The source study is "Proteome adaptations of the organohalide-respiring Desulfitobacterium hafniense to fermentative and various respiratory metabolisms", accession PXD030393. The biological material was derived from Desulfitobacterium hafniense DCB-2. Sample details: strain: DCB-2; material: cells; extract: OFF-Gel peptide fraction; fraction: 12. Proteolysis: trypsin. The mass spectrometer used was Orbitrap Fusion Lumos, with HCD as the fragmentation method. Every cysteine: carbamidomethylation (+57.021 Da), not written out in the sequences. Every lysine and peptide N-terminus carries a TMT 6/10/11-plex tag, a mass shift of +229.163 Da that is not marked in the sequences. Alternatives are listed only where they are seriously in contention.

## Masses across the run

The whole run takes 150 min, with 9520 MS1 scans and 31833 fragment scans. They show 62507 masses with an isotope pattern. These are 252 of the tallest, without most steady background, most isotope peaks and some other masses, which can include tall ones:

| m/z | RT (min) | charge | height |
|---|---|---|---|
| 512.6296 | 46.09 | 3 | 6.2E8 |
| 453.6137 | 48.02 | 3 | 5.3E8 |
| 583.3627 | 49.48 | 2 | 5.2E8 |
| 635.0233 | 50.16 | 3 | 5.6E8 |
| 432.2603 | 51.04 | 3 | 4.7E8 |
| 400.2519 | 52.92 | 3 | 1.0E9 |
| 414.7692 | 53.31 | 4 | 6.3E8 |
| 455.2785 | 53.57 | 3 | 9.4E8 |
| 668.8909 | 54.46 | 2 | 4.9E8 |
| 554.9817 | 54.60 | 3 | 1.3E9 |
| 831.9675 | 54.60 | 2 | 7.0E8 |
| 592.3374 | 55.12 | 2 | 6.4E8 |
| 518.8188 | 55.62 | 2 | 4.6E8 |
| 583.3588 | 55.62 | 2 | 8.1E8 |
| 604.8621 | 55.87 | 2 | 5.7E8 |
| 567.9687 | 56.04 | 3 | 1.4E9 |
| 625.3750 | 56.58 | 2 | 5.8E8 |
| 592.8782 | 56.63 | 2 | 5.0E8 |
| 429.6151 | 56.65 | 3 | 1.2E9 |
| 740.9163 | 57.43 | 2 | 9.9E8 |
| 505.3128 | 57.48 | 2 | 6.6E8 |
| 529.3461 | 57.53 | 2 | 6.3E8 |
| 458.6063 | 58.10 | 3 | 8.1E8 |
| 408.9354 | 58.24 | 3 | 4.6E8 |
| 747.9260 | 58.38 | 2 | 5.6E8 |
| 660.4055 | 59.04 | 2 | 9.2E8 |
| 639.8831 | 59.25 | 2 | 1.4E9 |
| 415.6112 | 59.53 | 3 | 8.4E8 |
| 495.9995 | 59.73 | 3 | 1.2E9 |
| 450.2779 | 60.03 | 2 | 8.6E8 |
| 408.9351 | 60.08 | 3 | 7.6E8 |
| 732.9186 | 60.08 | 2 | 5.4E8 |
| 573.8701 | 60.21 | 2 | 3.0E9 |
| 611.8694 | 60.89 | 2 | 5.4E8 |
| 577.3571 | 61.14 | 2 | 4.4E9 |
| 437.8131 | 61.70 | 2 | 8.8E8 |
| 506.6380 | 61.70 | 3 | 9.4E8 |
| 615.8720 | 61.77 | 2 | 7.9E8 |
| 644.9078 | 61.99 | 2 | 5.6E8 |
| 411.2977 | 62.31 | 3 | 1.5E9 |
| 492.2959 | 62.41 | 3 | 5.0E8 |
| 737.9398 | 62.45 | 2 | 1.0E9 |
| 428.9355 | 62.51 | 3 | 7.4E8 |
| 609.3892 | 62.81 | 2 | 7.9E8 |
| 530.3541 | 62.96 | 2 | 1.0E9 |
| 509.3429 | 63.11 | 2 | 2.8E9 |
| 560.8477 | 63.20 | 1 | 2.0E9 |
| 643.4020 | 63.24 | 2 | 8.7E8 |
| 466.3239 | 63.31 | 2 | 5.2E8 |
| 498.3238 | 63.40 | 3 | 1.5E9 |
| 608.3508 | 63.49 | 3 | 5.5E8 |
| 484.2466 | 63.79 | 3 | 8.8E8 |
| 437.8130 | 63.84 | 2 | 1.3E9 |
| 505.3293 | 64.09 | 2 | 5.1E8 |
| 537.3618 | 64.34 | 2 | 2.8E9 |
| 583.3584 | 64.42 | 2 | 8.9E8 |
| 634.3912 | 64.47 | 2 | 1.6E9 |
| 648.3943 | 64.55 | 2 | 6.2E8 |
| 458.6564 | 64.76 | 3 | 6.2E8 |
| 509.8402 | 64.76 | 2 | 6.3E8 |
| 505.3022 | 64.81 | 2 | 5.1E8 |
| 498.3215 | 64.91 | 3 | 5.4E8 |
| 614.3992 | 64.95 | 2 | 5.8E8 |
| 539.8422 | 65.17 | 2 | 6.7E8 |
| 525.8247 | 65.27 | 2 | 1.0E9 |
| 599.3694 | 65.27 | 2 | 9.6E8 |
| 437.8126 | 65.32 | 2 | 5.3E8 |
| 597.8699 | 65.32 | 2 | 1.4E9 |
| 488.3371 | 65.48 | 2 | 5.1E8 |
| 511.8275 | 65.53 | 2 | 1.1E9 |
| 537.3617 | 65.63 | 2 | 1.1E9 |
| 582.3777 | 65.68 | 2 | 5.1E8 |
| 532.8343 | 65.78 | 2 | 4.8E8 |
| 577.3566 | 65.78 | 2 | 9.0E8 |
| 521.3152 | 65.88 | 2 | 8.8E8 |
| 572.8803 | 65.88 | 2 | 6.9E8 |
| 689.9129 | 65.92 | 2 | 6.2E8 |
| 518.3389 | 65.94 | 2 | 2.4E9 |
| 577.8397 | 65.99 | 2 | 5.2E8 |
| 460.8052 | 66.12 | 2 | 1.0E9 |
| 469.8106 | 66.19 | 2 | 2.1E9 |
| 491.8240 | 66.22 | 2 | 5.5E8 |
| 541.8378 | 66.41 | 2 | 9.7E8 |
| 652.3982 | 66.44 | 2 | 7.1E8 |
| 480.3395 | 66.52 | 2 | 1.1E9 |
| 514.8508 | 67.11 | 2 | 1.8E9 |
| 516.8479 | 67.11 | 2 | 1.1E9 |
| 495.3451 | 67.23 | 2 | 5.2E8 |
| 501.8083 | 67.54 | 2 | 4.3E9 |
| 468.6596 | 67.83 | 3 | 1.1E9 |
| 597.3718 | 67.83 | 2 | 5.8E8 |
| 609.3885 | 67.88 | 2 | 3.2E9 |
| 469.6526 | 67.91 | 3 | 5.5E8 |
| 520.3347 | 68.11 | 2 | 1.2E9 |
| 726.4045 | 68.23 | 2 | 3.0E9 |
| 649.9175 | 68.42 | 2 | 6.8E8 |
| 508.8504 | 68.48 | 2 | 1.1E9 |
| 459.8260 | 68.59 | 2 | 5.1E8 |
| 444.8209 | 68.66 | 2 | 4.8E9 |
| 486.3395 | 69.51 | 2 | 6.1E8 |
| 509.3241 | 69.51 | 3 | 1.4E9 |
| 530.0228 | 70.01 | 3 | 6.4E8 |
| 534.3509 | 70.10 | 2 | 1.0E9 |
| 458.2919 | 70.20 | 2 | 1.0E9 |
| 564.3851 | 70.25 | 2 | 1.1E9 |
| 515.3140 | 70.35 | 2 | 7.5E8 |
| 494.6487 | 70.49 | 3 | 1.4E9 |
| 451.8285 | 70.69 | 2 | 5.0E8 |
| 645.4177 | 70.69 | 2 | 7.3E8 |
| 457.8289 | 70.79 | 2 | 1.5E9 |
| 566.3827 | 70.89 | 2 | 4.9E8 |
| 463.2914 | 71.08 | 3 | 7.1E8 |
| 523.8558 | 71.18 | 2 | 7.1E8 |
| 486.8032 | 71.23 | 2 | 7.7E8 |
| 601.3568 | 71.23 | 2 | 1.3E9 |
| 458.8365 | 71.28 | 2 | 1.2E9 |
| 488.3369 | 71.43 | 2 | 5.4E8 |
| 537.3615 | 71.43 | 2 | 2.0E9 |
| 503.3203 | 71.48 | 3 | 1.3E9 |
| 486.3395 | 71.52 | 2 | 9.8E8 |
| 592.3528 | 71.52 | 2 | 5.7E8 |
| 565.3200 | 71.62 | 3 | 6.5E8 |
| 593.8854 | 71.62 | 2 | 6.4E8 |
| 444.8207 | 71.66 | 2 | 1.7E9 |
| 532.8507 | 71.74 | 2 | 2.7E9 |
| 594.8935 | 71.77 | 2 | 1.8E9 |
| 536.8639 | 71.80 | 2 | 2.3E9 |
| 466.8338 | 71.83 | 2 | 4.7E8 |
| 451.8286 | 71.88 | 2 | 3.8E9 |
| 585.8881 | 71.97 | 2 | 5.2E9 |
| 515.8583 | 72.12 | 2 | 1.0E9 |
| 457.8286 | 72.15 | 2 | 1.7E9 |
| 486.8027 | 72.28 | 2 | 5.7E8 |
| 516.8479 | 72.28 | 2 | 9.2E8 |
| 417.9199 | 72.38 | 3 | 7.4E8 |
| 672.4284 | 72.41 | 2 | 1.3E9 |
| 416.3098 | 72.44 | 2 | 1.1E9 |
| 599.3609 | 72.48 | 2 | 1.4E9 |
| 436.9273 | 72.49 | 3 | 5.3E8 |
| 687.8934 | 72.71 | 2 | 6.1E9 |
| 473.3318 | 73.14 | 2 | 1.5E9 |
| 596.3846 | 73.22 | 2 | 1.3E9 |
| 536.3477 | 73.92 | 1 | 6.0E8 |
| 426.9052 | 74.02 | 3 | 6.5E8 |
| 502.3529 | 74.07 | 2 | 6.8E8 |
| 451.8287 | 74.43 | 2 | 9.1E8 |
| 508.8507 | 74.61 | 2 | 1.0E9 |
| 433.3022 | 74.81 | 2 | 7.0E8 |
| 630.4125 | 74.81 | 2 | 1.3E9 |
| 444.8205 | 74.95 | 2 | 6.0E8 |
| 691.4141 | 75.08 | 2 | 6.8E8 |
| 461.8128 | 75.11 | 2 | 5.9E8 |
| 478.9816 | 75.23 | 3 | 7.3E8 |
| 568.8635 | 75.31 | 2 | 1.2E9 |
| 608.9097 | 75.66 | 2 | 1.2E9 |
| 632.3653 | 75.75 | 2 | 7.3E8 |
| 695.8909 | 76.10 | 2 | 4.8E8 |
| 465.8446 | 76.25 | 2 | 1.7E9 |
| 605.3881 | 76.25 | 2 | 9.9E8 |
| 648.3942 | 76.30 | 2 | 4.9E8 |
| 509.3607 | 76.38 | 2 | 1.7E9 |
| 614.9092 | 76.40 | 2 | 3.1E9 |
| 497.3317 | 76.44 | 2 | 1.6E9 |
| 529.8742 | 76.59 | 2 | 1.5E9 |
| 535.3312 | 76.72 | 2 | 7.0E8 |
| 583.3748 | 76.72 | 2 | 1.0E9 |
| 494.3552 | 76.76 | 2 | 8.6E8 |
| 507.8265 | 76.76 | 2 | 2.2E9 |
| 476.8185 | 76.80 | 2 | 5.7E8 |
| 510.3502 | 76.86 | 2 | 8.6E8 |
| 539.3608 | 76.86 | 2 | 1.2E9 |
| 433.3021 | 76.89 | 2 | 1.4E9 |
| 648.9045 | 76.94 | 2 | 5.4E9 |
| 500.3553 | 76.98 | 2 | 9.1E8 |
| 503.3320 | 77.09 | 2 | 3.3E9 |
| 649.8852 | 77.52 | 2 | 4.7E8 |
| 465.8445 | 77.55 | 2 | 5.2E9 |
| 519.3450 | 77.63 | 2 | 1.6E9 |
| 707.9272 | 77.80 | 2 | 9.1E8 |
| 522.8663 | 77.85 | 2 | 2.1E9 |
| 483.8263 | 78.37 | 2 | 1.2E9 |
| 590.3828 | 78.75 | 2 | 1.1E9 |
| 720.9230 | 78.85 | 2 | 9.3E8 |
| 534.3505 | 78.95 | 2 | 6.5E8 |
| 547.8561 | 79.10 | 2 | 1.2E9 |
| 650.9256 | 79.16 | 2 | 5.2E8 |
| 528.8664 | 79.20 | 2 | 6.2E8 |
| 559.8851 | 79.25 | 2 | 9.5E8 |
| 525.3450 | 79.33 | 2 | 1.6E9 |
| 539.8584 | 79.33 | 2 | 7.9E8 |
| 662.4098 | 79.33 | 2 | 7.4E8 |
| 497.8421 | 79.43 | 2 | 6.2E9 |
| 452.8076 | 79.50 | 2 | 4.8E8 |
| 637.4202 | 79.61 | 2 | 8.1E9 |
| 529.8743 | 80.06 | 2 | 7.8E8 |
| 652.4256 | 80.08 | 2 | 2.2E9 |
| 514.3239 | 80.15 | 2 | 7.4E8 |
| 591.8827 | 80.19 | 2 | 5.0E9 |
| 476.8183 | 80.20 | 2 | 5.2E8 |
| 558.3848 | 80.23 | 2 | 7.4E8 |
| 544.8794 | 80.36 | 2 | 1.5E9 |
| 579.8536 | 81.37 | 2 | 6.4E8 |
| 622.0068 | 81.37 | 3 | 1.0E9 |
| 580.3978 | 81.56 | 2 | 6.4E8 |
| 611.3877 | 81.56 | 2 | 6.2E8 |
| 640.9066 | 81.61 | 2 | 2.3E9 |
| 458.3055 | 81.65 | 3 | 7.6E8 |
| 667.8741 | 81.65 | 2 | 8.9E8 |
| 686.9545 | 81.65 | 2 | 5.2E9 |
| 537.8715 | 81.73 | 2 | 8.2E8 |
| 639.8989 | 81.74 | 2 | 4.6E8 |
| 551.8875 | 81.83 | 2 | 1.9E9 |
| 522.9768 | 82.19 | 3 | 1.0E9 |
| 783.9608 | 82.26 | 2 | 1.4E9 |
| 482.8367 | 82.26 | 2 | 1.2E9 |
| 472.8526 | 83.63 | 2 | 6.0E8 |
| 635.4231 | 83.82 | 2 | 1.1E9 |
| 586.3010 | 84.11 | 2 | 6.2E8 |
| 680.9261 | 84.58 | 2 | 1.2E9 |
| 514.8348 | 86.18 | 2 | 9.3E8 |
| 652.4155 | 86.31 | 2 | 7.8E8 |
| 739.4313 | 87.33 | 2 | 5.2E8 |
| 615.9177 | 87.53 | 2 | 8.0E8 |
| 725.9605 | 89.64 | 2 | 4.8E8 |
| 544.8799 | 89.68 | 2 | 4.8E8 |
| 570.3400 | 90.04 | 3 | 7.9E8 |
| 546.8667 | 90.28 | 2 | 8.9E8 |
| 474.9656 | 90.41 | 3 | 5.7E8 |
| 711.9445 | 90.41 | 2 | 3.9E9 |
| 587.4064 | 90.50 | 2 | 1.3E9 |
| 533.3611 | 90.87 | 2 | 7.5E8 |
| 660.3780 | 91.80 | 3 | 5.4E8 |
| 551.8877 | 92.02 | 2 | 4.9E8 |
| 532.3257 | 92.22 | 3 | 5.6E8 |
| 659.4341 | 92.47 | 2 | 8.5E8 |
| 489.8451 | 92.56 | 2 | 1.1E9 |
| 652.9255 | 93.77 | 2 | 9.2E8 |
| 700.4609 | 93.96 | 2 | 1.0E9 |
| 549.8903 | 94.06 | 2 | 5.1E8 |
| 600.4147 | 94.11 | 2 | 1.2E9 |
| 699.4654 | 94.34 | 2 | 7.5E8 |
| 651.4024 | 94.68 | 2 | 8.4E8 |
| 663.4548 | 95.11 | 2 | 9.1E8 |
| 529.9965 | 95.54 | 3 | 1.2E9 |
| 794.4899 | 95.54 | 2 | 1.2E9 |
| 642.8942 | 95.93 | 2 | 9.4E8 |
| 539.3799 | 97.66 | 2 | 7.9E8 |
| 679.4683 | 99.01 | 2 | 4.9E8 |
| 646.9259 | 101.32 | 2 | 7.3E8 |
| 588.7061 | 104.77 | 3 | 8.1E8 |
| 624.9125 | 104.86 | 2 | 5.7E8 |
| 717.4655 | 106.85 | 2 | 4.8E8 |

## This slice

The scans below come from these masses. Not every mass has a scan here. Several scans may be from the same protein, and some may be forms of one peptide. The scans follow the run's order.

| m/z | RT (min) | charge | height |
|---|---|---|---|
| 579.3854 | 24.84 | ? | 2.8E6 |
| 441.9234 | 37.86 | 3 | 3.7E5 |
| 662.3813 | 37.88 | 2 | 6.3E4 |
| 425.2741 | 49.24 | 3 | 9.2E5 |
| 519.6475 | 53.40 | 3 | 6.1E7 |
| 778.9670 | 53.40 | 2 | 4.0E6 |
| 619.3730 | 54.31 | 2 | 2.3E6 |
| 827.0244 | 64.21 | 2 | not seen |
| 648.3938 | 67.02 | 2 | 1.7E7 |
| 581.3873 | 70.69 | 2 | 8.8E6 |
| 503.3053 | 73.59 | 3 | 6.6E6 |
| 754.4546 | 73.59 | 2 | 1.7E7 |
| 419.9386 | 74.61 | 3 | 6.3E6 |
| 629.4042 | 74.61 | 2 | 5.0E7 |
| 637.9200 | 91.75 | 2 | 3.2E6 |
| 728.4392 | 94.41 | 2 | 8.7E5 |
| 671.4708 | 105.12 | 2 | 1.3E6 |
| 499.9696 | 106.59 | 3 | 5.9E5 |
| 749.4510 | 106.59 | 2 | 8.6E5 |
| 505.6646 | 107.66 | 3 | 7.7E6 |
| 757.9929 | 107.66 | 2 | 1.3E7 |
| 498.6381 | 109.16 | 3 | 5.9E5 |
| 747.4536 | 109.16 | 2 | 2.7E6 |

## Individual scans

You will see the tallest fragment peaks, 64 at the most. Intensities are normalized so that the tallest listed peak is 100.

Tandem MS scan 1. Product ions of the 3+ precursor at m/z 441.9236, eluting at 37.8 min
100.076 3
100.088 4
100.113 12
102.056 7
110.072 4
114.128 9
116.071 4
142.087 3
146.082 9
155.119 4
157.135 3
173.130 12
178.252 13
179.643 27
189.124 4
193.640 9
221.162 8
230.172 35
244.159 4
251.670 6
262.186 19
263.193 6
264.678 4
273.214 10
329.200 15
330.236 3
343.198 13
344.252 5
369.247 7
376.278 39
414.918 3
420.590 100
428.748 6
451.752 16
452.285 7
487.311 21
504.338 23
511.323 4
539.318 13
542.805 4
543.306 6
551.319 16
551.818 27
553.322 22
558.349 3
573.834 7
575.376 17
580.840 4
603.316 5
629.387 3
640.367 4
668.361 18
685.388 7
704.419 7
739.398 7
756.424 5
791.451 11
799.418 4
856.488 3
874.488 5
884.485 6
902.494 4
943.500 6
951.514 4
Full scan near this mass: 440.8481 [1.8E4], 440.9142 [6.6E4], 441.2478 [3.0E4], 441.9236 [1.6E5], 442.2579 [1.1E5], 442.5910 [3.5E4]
Marked peaks: 376.278 y1+ | 504.338 y2+ | 575.376 y3+ | 704.419 y4+ | 791.451 y5+ | 193.640 b1++ | 487.311 y2-NH3+ | 244.159 y2-NH3++ | 558.349 y3-NH3+ | 874.488 y6-CH4SO+ | 603.316 b3-NH3+ | 685.388 b4-CH4SO+ | 756.424 b5-CH4SO+ | 884.485 b6-CH4SO+ | 420.590 parent-CH4SO+++ | 102.056 E immonium | 230.172 tag ion
Candidate sequences:
* RM(ox)SEAQK 0.95
Protein: DivIVA family protein (Dhaf_4043, B8FT37)

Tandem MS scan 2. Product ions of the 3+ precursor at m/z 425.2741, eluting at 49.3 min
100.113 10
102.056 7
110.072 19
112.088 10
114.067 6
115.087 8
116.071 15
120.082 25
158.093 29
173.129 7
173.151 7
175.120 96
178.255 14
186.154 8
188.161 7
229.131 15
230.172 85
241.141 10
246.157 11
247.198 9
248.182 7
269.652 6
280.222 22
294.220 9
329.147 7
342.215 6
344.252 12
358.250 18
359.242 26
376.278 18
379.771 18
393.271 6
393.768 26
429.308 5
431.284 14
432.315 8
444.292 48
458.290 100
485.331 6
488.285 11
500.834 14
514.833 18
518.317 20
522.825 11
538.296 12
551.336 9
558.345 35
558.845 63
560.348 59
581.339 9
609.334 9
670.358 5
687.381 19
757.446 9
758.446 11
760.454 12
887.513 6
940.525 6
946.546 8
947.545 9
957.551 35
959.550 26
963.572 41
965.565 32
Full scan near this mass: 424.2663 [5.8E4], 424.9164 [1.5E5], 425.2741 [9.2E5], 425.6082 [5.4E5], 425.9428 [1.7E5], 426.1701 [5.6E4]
Marked peaks: 175.120 y1+ | 246.157 y2+ | 359.242 y3+ | 488.285 y4+ | 687.381 y6+ | 294.220 b1++ | 358.250 b2++ | 393.768 b3++ | 458.290 b4++ | 514.833 b5++ | 158.093 y1-NH3+ | 229.131 y2-NH3+ | 342.215 y3-NH3+ | 670.358 y6-NH3+ | 329.147 QAE internal | 102.056 E immonium | 112.088 R-NH3 immonium | 230.172 tag ion
Candidate sequences:
* KQAEIAR 0.99
Protein: histidine kinase (Dhaf_1253, B8G195)

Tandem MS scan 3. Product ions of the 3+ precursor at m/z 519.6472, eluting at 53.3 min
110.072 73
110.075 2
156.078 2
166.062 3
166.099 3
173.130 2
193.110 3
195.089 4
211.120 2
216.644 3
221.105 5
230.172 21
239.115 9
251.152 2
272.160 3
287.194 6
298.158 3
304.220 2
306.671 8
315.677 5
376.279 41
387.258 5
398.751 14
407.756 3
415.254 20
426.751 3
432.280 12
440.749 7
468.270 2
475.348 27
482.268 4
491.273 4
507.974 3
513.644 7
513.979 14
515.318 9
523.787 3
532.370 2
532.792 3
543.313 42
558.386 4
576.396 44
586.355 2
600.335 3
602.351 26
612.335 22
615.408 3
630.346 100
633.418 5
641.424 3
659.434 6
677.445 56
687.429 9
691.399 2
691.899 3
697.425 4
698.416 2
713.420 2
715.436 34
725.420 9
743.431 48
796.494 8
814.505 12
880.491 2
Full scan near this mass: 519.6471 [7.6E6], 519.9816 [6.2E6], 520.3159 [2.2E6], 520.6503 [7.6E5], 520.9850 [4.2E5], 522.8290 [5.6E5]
Marked peaks: 376.279 y1+ | 475.348 y2+ | 576.396 y3+ | 677.445 y4+ | 814.505 y5+ | 407.756 y5++ | 287.194 b1+ | 415.254 b2+ | 543.313 b3+ | 630.346 b4+ | 743.431 b5+ | 880.491 b6+ | 440.749 b6++ | 491.273 b7++ | 558.386 y3-H2O+ | 659.434 y4-H2O+ | 796.494 y5-H2O+ | 398.751 y5-H2O++ | 612.335 b4-H2O+ | 725.420 b5-H2O+ | 482.268 b7-H2O++ | 532.792 b8-H2O++ | 387.258 a2+ | 515.318 a3+ | 602.351 a4+ | 715.436 a5+ | 513.644 parent-H2O+++ | 211.120 HT-CO internal | 221.105 HT-H2O internal | 239.115 HT internal | 251.152 IH internal | 110.072 H immonium | 230.172 tag ion
Candidate sequences:
* GQQSIHTTVK 0.99
Protein: Methyl-accepting chemotaxis sensory transducer with Cache sensor (Dhaf_0079, B8FY43)

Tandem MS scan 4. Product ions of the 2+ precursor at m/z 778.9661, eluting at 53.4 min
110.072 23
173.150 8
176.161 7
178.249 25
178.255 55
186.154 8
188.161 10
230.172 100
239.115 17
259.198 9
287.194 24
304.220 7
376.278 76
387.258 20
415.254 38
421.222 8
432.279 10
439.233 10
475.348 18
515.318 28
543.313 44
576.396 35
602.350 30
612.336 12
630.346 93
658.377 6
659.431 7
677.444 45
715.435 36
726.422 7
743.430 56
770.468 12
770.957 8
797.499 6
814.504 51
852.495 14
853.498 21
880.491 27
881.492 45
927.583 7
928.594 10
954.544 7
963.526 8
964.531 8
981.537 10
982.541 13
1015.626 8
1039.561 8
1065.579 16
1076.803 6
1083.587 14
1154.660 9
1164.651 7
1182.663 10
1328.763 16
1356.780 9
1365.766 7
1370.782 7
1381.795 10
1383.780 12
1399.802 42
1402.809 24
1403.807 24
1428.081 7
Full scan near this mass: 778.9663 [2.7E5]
Same neutral mass as scan 3, at another charge and at about the same time. The peaks in common include that scan's b4+, b5+, b6+, y1+, y2+, y3+, y4+ and y5+.
Marked peaks: 376.278 y1+ | 475.348 y2+ | 576.396 y3+ | 677.444 y4+ | 814.504 y5+ | 927.583 y6+ | 287.194 b1+ | 415.254 b2+ | 543.313 b3+ | 630.346 b4+ | 743.430 b5+ | 880.491 b6+ | 981.537 b7+ | 659.431 y4-H2O+ | 612.336 b4-H2O+ | 963.526 b7-H2O+ | 259.198 a1+ | 387.258 a2+ | 515.318 a3+ | 602.350 a4+ | 715.435 a5+ | 852.495 a6+ | 239.115 HT internal | 439.233 SIHT internal | 110.072 H immonium | 230.172 tag ion | 964.531 b7-H2O+ iso1
Candidate sequences:
* GQQSIHTTVK 0.99
Protein: Methyl-accepting chemotaxis sensory transducer with Cache sensor (Dhaf_0079, B8FY43)

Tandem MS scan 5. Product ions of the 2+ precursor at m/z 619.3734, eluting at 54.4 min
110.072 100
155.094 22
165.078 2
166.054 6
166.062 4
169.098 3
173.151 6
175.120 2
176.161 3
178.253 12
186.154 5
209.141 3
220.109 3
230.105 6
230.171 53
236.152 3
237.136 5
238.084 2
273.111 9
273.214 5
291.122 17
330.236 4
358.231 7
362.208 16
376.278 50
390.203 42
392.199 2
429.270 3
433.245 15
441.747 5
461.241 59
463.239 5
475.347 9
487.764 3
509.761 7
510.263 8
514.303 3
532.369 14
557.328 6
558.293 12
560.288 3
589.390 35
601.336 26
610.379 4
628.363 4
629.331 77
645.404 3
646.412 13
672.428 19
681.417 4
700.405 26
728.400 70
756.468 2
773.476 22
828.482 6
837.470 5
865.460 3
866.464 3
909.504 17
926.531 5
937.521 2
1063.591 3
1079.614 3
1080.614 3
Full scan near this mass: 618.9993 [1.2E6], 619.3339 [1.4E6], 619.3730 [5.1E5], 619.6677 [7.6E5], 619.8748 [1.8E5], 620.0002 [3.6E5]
Marked peaks: 376.278 y1+ | 610.379 y3+ | 681.417 y4+ | 358.231 b1+ | 429.270 b2+ | 557.328 b3+ | 628.363 b4+ | 330.236 a1+ | 230.171 tag ion
Candidate sequences:
* QAQAYAK 0.90
Protein: ATPase (Dhaf_3829, B8FRT5)

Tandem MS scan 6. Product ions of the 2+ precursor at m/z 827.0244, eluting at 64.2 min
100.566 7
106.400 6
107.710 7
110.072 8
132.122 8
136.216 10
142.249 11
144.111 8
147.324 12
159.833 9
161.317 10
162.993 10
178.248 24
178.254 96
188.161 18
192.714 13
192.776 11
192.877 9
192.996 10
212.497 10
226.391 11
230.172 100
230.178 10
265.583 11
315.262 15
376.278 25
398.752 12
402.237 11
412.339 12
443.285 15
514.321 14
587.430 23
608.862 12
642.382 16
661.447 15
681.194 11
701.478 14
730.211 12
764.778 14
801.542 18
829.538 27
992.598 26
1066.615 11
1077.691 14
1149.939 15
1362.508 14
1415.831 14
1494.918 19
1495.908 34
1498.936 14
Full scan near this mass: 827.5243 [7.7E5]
Marked peaks: 376.278 y1+ | 661.447 y4+ | 1066.615 y7+ | 587.430 b1+ | 701.478 b2+ | 829.538 b3+ | 992.598 b4+ | 801.542 a3+ | 230.172 tag ion
Candidate sequences:
* KNQYLTAK 0.45
Protein: Transcriptional regulator (Dhaf_4453, B8FVQ5), if the peptide is right

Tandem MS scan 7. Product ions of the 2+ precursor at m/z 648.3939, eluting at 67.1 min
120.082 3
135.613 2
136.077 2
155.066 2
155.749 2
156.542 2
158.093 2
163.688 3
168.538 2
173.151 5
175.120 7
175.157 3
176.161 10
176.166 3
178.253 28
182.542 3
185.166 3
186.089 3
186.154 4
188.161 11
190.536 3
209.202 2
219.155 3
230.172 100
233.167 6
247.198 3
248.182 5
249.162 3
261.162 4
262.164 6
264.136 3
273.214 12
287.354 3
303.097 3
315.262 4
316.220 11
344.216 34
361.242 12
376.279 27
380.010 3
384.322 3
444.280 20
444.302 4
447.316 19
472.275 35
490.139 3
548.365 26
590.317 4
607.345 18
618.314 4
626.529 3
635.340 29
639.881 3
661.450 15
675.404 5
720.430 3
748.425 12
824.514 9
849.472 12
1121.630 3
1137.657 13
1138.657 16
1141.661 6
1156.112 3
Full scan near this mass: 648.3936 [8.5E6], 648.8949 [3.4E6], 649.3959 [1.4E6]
Marked peaks: 376.279 y1+ | 447.316 y2+ | 548.365 y3+ | 661.450 y4+ | 824.514 y5+ | 344.216 b1+ | 472.275 b2+ | 635.340 b3+ | 748.425 b4+ | 849.472 b5+ | 618.314 b3-NH3+ | 316.220 a1+ | 444.280 a2+ | 607.345 a3+ | 720.430 a4+ | 639.881 parent-NH3++ | 136.077 Y immonium | 230.172 tag ion
Candidate sequences:
* NQYLTAK 0.99
Protein: Transcriptional regulator (Dhaf_4453, B8FVQ5)

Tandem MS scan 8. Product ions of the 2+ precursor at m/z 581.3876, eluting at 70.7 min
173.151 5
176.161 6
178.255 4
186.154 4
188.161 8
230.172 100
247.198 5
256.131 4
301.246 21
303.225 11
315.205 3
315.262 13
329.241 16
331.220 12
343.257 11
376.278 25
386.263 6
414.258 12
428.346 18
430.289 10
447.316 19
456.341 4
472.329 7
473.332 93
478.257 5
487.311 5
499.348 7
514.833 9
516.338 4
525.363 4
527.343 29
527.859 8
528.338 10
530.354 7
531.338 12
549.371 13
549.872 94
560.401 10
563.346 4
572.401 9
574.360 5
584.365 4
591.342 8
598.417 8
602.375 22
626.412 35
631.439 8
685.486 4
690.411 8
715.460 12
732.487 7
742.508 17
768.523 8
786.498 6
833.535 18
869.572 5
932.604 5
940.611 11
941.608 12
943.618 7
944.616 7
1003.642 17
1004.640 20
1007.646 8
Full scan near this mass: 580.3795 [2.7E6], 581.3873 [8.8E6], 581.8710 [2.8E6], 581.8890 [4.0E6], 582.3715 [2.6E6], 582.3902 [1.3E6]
Marked peaks: 376.278 y1+ | 447.316 y2+ | 560.401 y3+ | 631.439 y4+ | 732.487 y5+ | 833.535 y6+ | 329.241 b1+ | 430.289 b2+ | 531.338 b3+ | 602.375 b4+ | 715.460 b5+ | 786.498 b6+ | 584.365 b4-H2O+ | 301.246 a1+ | 230.172 tag ion
Candidate sequences:
* VTTAIAK 0.99
Protein: Cell filamentation protein Fic (Dhaf_1490, B8FP17)

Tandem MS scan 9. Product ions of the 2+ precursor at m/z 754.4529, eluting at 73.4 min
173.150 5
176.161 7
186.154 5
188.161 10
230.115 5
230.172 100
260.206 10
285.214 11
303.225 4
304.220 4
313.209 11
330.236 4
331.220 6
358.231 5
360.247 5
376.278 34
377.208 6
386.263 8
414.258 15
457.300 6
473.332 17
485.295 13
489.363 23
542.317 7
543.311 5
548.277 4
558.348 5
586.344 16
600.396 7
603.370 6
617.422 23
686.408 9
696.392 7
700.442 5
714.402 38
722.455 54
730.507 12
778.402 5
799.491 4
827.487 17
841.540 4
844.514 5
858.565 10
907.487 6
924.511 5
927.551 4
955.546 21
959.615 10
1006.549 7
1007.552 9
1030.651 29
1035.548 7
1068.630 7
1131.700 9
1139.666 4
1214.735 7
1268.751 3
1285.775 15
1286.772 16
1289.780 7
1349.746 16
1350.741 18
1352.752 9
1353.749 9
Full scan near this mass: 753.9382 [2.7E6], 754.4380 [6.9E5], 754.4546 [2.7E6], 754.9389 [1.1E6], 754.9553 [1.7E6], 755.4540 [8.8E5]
Marked peaks: 376.278 y1+ | 489.363 y2+ | 617.422 y3+ | 730.507 y4+ | 858.565 y5+ | 959.615 y6+ | 1030.651 y7+ | 1131.700 y8+ | 377.208 b1+ | 778.402 b5+ | 600.396 y3-NH3+ | 841.540 y5-NH3+ | 414.258 b2-CH4SO+ | 485.295 b3-CH4SO+ | 586.344 b4-CH4SO+ | 714.402 b5-CH4SO+ | 827.487 b6-CH4SO+ | 955.546 b7-CH4SO+ | 1068.630 b8-CH4SO+ | 722.455 parent-CH4SO++ | 230.172 tag ion
Candidate sequences:
* M(ox)TATQIQLK 0.99
Protein: Flagellar M-ring protein (Dhaf_4150, B8FTR6)

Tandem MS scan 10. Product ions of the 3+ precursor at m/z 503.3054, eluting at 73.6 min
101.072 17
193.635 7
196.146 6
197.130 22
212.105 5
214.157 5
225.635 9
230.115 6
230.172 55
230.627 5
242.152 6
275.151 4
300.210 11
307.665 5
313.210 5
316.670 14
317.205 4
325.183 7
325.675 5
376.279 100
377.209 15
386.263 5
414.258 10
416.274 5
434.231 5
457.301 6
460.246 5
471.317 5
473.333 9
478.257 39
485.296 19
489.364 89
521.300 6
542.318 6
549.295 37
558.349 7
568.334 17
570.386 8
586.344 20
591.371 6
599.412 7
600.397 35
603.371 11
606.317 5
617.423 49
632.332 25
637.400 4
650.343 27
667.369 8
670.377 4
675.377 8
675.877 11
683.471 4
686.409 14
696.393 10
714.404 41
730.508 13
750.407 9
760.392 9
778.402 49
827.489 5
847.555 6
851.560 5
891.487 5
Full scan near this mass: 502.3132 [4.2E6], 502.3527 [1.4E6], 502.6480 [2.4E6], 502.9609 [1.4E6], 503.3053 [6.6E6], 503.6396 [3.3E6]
Same neutral mass as scan 9, at another charge and at about the same time. The peaks in common include scan 9's b1+, b5+, y1+, y2+, y3+ and y4+.
Marked peaks: 376.279 y1+ | 489.364 y2+ | 617.423 y3+ | 730.508 y4+ | 377.209 b1+ | 478.257 b2+ | 549.295 b3+ | 650.343 b4+ | 778.402 b5+ | 891.487 b6+ | 599.412 y3-H2O+ | 600.397 y3-NH3+ | 414.258 b2-CH4SO+ | 460.246 b2-H2O+ | 485.296 b3-CH4SO+ | 586.344 b4-CH4SO+ | 632.332 b4-H2O+ | 714.404 b5-CH4SO+ | 760.392 b5-H2O+ | 827.489 b6-CH4SO+ | 521.300 a3+ | 750.407 a5+ | 212.105 TQ-H2O internal | 214.157 QI-CO internal | 230.115 TQ internal | 242.152 QI internal | 101.072 Q immonium | 230.172 tag ion
Candidate sequences:
* M(ox)TATQIQLK 0.99
Protein: Flagellar M-ring protein (Dhaf_4150, B8FTR6)

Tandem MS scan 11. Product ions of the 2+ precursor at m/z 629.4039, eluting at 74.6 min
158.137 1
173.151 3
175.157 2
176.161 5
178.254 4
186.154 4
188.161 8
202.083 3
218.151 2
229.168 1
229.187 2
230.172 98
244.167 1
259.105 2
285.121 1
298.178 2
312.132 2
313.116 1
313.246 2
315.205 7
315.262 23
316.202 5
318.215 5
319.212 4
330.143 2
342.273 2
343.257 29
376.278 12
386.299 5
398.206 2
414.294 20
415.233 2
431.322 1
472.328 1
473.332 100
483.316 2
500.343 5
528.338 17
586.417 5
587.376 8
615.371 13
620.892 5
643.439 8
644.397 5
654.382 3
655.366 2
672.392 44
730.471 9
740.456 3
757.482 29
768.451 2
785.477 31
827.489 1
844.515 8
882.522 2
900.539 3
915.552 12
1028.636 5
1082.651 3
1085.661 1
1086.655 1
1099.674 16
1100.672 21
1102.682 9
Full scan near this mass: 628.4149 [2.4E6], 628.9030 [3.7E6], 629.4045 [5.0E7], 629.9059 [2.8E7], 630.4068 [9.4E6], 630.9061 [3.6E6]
Marked peaks: 376.278 y1+ | 473.332 y2+ | 586.417 y3+ | 643.439 y4+ | 730.471 y5+ | 844.515 y6+ | 915.552 y7+ | 343.257 b1+ | 414.294 b2+ | 528.338 b3+ | 615.371 b4+ | 672.392 b5+ | 785.477 b6+ | 827.489 y6-NH3+ | 654.382 b5-H2O+ | 655.366 b5-NH3+ | 768.451 b6-NH3+ | 315.262 a1+ | 386.299 a2+ | 500.343 a3+ | 587.376 a4+ | 644.397 a5+ | 757.482 a6+ | 620.892 parent-NH3++ | 202.083 NS internal | 259.105 NSG internal | 330.143 ANSG internal | 230.172 tag ion
Candidate sequences:
* LANSGLPK 0.99
Protein: Flagellar M-ring protein (Dhaf_4150, B8FTR6)

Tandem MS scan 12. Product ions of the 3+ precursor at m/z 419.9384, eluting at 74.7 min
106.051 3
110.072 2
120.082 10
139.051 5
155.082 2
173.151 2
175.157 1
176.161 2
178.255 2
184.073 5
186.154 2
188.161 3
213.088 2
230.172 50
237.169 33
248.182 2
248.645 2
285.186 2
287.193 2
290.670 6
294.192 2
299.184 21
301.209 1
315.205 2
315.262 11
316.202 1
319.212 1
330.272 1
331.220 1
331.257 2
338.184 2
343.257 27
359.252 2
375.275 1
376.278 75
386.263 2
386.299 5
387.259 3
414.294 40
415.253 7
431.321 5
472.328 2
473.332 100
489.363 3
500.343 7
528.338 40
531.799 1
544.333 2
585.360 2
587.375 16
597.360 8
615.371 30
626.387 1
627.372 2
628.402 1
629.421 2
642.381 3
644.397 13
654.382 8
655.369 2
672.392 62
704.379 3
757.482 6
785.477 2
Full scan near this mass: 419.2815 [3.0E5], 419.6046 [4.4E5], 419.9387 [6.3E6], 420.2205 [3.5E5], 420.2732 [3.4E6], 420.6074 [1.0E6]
The same neutral mass as scan 11, at another charge and at about the same time. The peaks in common include scan 11's b1+, b2+, b3+, b4+, b5+, b6+, y1+ and y2+.
Marked peaks: 376.278 y1+ | 473.332 y2+ | 237.169 y2++ | 343.257 b1+ | 414.294 b2+ | 528.338 b3+ | 615.371 b4+ | 672.392 b5+ | 785.477 b6+ | 359.252 y1-NH3+ | 597.360 b4-H2O+ | 654.382 b5-H2O+ | 655.369 b5-NH3+ | 315.262 a1+ | 386.299 a2+ | 500.343 a3+ | 587.375 a4+ | 644.397 a5+ | 757.482 a6+ | 230.172 tag ion
Candidate sequences:
* LANSGLPK 0.99
Protein: Flagellar M-ring protein (Dhaf_4150, B8FTR6)

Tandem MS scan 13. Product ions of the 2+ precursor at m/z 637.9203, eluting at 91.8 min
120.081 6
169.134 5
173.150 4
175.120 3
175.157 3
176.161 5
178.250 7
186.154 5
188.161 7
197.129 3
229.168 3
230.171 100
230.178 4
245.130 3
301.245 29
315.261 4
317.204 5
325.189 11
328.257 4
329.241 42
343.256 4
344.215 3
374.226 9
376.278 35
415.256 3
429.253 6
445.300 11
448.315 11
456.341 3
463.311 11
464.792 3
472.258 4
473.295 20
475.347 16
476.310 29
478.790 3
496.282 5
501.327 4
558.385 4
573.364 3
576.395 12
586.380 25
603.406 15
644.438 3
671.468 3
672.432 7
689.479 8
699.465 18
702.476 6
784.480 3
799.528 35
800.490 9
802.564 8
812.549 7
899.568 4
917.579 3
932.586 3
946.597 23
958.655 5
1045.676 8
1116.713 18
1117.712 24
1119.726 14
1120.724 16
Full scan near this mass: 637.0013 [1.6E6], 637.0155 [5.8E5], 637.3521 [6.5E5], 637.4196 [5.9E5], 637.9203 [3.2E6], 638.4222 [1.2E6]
Marked peaks: 376.278 y1+ | 475.347 y2+ | 603.406 y3+ | 702.476 y4+ | 799.528 y5+ | 946.597 y6+ | 329.241 b1+ | 476.310 b2+ | 573.364 b3+ | 672.432 b4+ | 800.490 b5+ | 899.568 b6+ | 586.380 y3-NH3+ | 301.245 a1+ | 448.315 a2+ | 644.438 a4+ | 169.134 PV-CO internal | 197.129 PV internal | 245.130 FP internal | 325.189 PVQ internal | 472.258 FPVQ internal | 120.081 F immonium | 230.171 tag ion
Candidate sequences:
* VFPVQVK 0.99
Protein: 4,4'-diaponeurosporenoate glycosyltransferase (Dhaf_3860, B8FS88)
Another precursor seems to contribute: SGVLLLSK (2+), giving 374.226 b2+ | 463.311 y2+ | 473.295 b3+ | 576.395 y3+ | 689.479 y4+ | 699.465 b5+ | 802.564 y5+ | 812.549 b6+ | 958.655 y7+

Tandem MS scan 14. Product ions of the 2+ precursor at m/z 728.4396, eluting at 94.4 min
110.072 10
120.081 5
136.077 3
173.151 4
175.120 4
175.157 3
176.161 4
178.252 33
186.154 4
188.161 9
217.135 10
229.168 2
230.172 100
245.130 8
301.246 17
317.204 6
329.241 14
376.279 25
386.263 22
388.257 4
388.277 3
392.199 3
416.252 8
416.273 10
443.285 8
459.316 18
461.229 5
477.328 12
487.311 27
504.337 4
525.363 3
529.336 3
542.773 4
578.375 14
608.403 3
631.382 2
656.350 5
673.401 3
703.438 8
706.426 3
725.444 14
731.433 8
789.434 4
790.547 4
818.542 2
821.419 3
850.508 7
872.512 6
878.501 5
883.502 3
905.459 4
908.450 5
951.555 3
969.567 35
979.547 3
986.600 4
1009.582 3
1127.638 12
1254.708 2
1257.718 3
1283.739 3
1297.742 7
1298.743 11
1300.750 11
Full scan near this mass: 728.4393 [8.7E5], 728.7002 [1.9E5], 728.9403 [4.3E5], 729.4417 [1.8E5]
Marked peaks: 376.279 y1+ | 477.328 y2+ | 578.375 y3+ | 725.444 y4+ | 872.512 y5+ | 969.567 y6+ | 1127.638 y8+ | 329.241 b1+ | 386.263 b2+ | 487.311 b3+ | 731.433 b5+ | 878.501 b6+ | 979.547 b7+ | 951.555 y6-H2O+ | 301.246 a1+ | 459.316 a3+ | 703.438 a5+ | 850.508 a6+ | 217.135 PF-CO internal | 245.130 PF internal | 392.199 PFF internal | 120.081 F immonium | 230.172 tag ion
Candidate sequences:
* VGTPFFTTK 0.99
Protein: histidine kinase (Dhaf_1253, B8G195)

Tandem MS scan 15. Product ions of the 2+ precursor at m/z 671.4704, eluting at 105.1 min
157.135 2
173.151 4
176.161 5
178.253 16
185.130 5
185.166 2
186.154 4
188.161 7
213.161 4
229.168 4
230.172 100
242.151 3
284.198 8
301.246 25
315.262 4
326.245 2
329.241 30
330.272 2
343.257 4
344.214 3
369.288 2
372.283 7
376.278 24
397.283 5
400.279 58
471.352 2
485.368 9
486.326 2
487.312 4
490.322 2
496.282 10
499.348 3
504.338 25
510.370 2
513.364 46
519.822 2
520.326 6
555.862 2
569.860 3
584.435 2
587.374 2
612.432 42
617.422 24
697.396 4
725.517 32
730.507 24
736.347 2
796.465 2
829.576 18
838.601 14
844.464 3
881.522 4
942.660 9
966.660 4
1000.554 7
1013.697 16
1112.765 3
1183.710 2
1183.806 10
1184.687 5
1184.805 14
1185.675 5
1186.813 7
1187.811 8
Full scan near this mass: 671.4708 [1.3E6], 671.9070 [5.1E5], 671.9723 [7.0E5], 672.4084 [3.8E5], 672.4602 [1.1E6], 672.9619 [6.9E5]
Marked peaks: 376.278 y1+ | 504.338 y2+ | 617.422 y3+ | 730.507 y4+ | 829.576 y5+ | 942.660 y6+ | 1013.697 y7+ | 329.241 b1+ | 400.279 b2+ | 513.364 b3+ | 612.432 b4+ | 725.517 b5+ | 838.601 b6+ | 966.660 b7+ | 486.326 y2-H2O+ | 487.312 y2-NH3+ | 301.246 a1+ | 372.283 a2+ | 485.368 a3+ | 584.435 a4+ | 157.135 AI-CO internal | 185.130 AI internal | 185.166 IV-CO internal | 213.161 IV internal | 242.151 LQ internal | 284.198 AIV internal | 326.245 IVL internal | 397.283 AIVL internal | 230.172 tag ion
Candidate sequences:
* VAIVLLQK 0.99
Protein: HD domain-containing protein (Dhaf_3096, B8G058)

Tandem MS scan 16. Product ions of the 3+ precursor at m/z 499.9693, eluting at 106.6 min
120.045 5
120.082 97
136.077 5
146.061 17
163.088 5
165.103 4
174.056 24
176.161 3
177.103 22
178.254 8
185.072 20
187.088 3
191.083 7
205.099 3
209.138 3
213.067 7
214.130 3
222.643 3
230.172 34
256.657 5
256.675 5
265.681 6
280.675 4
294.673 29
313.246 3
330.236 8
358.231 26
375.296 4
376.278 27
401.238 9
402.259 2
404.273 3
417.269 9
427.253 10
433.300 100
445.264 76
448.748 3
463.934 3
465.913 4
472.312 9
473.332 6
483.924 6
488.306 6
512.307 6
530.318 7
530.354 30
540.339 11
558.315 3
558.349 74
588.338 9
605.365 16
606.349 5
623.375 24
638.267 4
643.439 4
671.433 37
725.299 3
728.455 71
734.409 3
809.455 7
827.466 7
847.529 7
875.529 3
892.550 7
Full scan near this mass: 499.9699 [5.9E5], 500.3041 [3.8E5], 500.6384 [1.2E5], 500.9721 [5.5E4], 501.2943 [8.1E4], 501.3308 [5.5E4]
Marked peaks: 376.278 y1+ | 433.300 y2+ | 623.375 y3+ | 827.466 y5+ | 358.231 b1+ | 445.264 b2+ | 558.349 b3+ | 671.433 b4+ | 728.455 b5+ | 875.529 b6+ | 605.365 y3-H2O+ | 606.349 y3-NH3+ | 427.253 b2-H2O+ | 540.339 b3-H2O+ | 330.236 a1+ | 417.269 a2+ | 530.354 a3+ | 643.439 a4+ | 847.529 a6+ | 177.103 GF-CO internal | 205.099 GF internal | 120.082 F immonium | 230.172 tag ion
Candidate sequences:
* QSILGFW(kyn)GK 0.90
Protein: Flagellar M-ring protein (Dhaf_4150, B8FTR6)

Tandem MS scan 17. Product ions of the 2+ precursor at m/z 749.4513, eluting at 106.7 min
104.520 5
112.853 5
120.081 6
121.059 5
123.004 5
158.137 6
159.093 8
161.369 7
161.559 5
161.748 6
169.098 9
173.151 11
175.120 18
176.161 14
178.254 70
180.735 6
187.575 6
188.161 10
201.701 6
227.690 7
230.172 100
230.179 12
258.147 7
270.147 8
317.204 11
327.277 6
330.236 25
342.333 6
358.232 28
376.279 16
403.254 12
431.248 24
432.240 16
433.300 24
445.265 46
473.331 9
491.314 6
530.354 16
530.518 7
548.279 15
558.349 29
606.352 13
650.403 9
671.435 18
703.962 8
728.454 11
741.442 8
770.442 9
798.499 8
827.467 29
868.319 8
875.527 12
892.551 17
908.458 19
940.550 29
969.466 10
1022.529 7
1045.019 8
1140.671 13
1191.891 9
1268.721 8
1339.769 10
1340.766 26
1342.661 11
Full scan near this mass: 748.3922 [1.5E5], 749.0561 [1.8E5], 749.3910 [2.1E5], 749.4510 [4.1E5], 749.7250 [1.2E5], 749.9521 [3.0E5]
Same neutral mass as scan 16, in a different charge state and at about the same time. Recurring here: scan 16's b2+, b3+, b4+, b5+, b6+, y1+, y2+ and y5+.
Marked peaks: 376.279 y1+ | 433.300 y2+ | 770.442 y4+ | 827.467 y5+ | 940.550 y6+ | 1140.671 y8+ | 358.232 b1+ | 445.265 b2+ | 558.349 b3+ | 671.435 b4+ | 728.454 b5+ | 875.527 b6+ | 606.352 y3-NH3+ | 330.236 a1+ | 530.354 a3+ | 120.081 F immonium | 159.093 W immonium | 230.172 tag ion
Candidate sequences:
* QSILGFW(kyn)GK 0.90
Protein: Flagellar M-ring protein (Dhaf_4150, B8FTR6)

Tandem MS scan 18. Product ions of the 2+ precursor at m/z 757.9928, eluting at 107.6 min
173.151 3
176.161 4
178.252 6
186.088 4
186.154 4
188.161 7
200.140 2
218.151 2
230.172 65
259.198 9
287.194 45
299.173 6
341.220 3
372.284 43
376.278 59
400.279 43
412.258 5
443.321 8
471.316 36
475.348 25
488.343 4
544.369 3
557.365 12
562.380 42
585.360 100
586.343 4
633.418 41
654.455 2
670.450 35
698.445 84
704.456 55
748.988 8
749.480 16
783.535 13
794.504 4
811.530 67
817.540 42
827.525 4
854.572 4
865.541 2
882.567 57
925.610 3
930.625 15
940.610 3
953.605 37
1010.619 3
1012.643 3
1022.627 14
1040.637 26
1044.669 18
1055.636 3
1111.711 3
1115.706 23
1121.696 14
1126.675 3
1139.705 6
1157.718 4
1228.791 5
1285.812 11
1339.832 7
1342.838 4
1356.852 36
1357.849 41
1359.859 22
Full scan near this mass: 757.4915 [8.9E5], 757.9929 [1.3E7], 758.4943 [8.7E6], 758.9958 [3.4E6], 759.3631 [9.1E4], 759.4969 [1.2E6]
Marked peaks: 376.278 y1+ | 475.348 y2+ | 562.380 y3+ | 633.418 y4+ | 704.456 y5+ | 817.540 y6+ | 930.625 y7+ | 1044.669 y8+ | 1115.706 y9+ | 1228.791 y10+ | 287.194 b1+ | 400.279 b2+ | 471.316 b3+ | 585.360 b4+ | 698.445 b5+ | 811.530 b6+ | 882.567 b7+ | 953.605 b8+ | 1040.637 b9+ | 1139.705 b10+ | 544.369 y3-H2O+ | 794.504 b6-NH3+ | 865.541 b7-NH3+ | 1022.627 b9-H2O+ | 1121.696 b10-H2O+ | 259.198 a1+ | 372.284 a2+ | 443.321 a3+ | 557.365 a4+ | 670.450 a5+ | 783.535 a6+ | 854.572 a7+ | 925.610 a8+ | 1012.643 a9+ | 1111.711 a10+ | 748.988 parent-H2O++ | 749.480 parent-NH3++ | 186.088 AN internal | 299.173 IAN internal | 341.220 NLL internal | 412.258 IANL internal | 230.172 tag ion
Candidate sequences:
* GIANLLAASVK 0.99
Protein: Flagellar M-ring protein (Dhaf_4150, B8FTR6)

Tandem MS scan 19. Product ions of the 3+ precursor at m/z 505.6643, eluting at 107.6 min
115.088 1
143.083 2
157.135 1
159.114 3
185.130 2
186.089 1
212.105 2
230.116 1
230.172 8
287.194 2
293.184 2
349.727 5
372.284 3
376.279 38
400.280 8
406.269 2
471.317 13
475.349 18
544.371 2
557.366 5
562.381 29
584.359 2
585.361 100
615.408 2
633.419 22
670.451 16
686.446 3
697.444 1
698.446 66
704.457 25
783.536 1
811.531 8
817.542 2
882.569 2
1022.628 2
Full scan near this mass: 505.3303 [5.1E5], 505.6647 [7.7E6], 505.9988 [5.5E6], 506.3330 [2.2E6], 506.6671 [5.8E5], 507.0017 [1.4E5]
The same neutral mass as scan 18, at another charge and at about the same time. The peaks in common include that scan's b6+, b7+, y1+, y2+, y3+, y4+, y5+ and y6+.
Marked peaks: 376.279 y1+ | 475.349 y2+ | 562.381 y3+ | 633.419 y4+ | 704.457 y5+ | 817.542 y6+ | 287.194 b1+ | 400.280 b2+ | 471.317 b3+ | 585.361 b4+ | 698.446 b5+ | 811.531 b6+ | 882.569 b7+ | 544.371 y3-H2O+ | 615.408 y4-H2O+ | 686.446 y5-H2O+ | 1022.628 b9-H2O+ | 372.284 a2+ | 557.366 a4+ | 670.451 a5+ | 783.536 a6+ | 115.088 AA-CO internal | 143.083 AA internal | 157.135 IA-CO internal | 185.130 IA internal | 186.089 AN internal | 212.105 AAS-H2O internal | 230.116 AAS internal | 230.172 tag ion
Candidate sequences:
* GIANLLAASVK 0.99
Protein: Flagellar M-ring protein (Dhaf_4150, B8FTR6)

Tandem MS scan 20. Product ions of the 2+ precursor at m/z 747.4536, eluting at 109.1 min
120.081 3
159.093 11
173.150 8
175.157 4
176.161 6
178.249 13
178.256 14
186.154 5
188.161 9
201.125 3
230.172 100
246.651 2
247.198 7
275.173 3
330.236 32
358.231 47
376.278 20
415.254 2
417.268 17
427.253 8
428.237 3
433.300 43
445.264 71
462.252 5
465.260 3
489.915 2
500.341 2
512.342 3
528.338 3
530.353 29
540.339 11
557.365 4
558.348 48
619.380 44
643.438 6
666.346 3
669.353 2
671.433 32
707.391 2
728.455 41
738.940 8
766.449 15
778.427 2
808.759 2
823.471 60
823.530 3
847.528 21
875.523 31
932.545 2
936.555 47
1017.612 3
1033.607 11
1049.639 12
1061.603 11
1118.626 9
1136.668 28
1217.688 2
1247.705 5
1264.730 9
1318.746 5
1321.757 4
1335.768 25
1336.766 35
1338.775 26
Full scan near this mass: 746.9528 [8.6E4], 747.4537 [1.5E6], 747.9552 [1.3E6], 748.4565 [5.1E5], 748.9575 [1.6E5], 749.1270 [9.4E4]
Relative to scan 16, the neutral mass is about 3.99 Da lighter. Shared peaks include scan 16's b1+, b2+, b3+, b4+, b5+, b6+, y1+ and y2+. Moved by the same mass: scan 16's y3+ to 619.380, y5+ to 823.471.
Marked peaks: 376.278 y1+ | 433.300 y2+ | 619.380 y3+ | 766.449 y4+ | 823.471 y5+ | 936.555 y6+ | 1049.639 y7+ | 1136.668 y8+ | 358.231 b1+ | 445.264 b2+ | 558.348 b3+ | 671.433 b4+ | 728.455 b5+ | 875.523 b6+ | 1061.603 b7+ | 1118.626 b8+ | 427.253 b2-H2O+ | 428.237 b2-NH3+ | 540.339 b3-H2O+ | 330.236 a1+ | 417.268 a2+ | 530.353 a3+ | 643.438 a4+ | 847.528 a6+ | 1033.607 a7+ | 738.940 parent-NH3++ | 201.125 SI internal | 120.081 F immonium | 159.093 W immonium | 230.172 tag ion
Candidate sequences:
* QSILGFWGK 0.99
Protein: Flagellar M-ring protein (Dhaf_4150, B8FTR6)

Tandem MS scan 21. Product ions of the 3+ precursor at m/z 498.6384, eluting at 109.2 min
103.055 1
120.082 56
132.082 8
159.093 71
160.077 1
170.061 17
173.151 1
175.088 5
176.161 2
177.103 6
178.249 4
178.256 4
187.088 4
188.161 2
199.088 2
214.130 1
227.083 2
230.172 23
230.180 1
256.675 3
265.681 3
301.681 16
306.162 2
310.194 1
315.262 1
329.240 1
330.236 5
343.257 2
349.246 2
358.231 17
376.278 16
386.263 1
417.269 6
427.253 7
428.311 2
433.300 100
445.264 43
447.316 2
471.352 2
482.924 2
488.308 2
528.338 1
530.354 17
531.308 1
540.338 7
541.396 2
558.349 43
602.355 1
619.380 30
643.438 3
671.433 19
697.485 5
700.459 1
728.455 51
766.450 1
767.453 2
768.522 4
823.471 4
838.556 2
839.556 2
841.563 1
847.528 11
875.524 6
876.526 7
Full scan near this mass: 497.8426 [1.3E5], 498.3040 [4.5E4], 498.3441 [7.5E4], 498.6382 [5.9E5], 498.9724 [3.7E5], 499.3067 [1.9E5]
Same neutral mass as scan 20, at another charge and at about the same time. Recurring here: that scan's b4+, b5+, b6+, y1+, y2+, y3+, y4+ and y5+.
Marked peaks: 376.278 y1+ | 433.300 y2+ | 619.380 y3+ | 310.194 y3++ | 766.450 y4+ | 823.471 y5+ | 358.231 b1+ | 445.264 b2+ | 558.349 b3+ | 671.433 b4+ | 728.455 b5+ | 875.524 b6+ | 602.355 y3-NH3+ | 301.681 y3-NH3++ | 427.253 b2-H2O+ | 540.338 b3-H2O+ | 330.236 a1+ | 417.269 a2+ | 530.354 a3+ | 643.438 a4+ | 700.459 a5+ | 847.528 a6+ | 120.082 F immonium | 159.093 W immonium | 230.172 tag ion
Candidate sequences:
* QSILGFWGK 0.99
Protein: Flagellar M-ring protein (Dhaf_4150, B8FTR6)

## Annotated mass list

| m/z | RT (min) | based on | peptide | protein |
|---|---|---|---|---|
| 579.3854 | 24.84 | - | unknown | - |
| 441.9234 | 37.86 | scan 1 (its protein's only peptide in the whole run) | RM(ox)SEAQK | DivIVA family protein (B8FT37) (rests on one peptide) |
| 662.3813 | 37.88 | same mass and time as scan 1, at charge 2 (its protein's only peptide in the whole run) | RM(ox)SEAQK | DivIVA family protein (B8FT37) (rests on one peptide) |
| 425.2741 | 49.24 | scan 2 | KQAEIAR | histidine kinase (B8G195) |
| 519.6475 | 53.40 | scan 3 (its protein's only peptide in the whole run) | GQQSIHTTVK | Methyl-accepting chemotaxis sensory transducer with Cache sensor (B8FY43) (rests on one peptide) |
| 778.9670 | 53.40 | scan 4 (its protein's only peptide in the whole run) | GQQSIHTTVK | Methyl-accepting chemotaxis sensory transducer with Cache sensor (B8FY43) (rests on one peptide) |
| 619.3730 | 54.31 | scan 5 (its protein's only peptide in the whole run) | QAQAYAK | ATPase (B8FRT5) (rests on one peptide) |
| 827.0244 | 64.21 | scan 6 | KNQYLTAK (only a guess) | Transcriptional regulator (B8FVQ5), if the peptide is right |
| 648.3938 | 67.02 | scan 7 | NQYLTAK | Transcriptional regulator (B8FVQ5) |
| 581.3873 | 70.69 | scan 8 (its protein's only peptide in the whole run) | VTTAIAK | Cell filamentation protein Fic (B8FP17) (rests on one peptide) |
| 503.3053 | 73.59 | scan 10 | M(ox)TATQIQLK | Flagellar M-ring protein (B8FTR6) |
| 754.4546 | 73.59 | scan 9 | M(ox)TATQIQLK | Flagellar M-ring protein (B8FTR6) |
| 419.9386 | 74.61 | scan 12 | LANSGLPK | Flagellar M-ring protein (B8FTR6) |
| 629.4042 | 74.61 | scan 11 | LANSGLPK | Flagellar M-ring protein (B8FTR6) |
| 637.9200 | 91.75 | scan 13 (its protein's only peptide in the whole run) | VFPVQVK | 4,4'-diaponeurosporenoate glycosyltransferase (B8FS88) (rests on one peptide) |
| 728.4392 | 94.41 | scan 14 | VGTPFFTTK | histidine kinase (B8G195) |
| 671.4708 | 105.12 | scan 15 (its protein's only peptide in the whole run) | VAIVLLQK | HD domain-containing protein (B8G058) (rests on one peptide) |
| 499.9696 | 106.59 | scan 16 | QSILGFW(kyn)GK | Flagellar M-ring protein (B8FTR6) |
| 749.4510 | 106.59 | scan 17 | QSILGFW(kyn)GK | Flagellar M-ring protein (B8FTR6) |
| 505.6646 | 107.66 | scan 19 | GIANLLAASVK | Flagellar M-ring protein (B8FTR6) |
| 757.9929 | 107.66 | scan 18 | GIANLLAASVK | Flagellar M-ring protein (B8FTR6) |
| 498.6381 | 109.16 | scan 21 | QSILGFWGK | Flagellar M-ring protein (B8FTR6) |
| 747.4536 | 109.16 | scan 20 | QSILGFWGK | Flagellar M-ring protein (B8FTR6) |

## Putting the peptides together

- Scans 2 and 14: 2 peptides of histidine kinase (Dhaf_1253, B8G195). These scans cover residues 284-290 and 585-593 of its 638 residues.
- Scans 9, 10, 11, 12, 16, 17, 18, 19, 20 and 21: 4 peptides of Flagellar M-ring protein (Dhaf_4150, B8FTR6). These scans cover residues 10-18, 99-106, 193-203 and 233-241 of its 537 residues.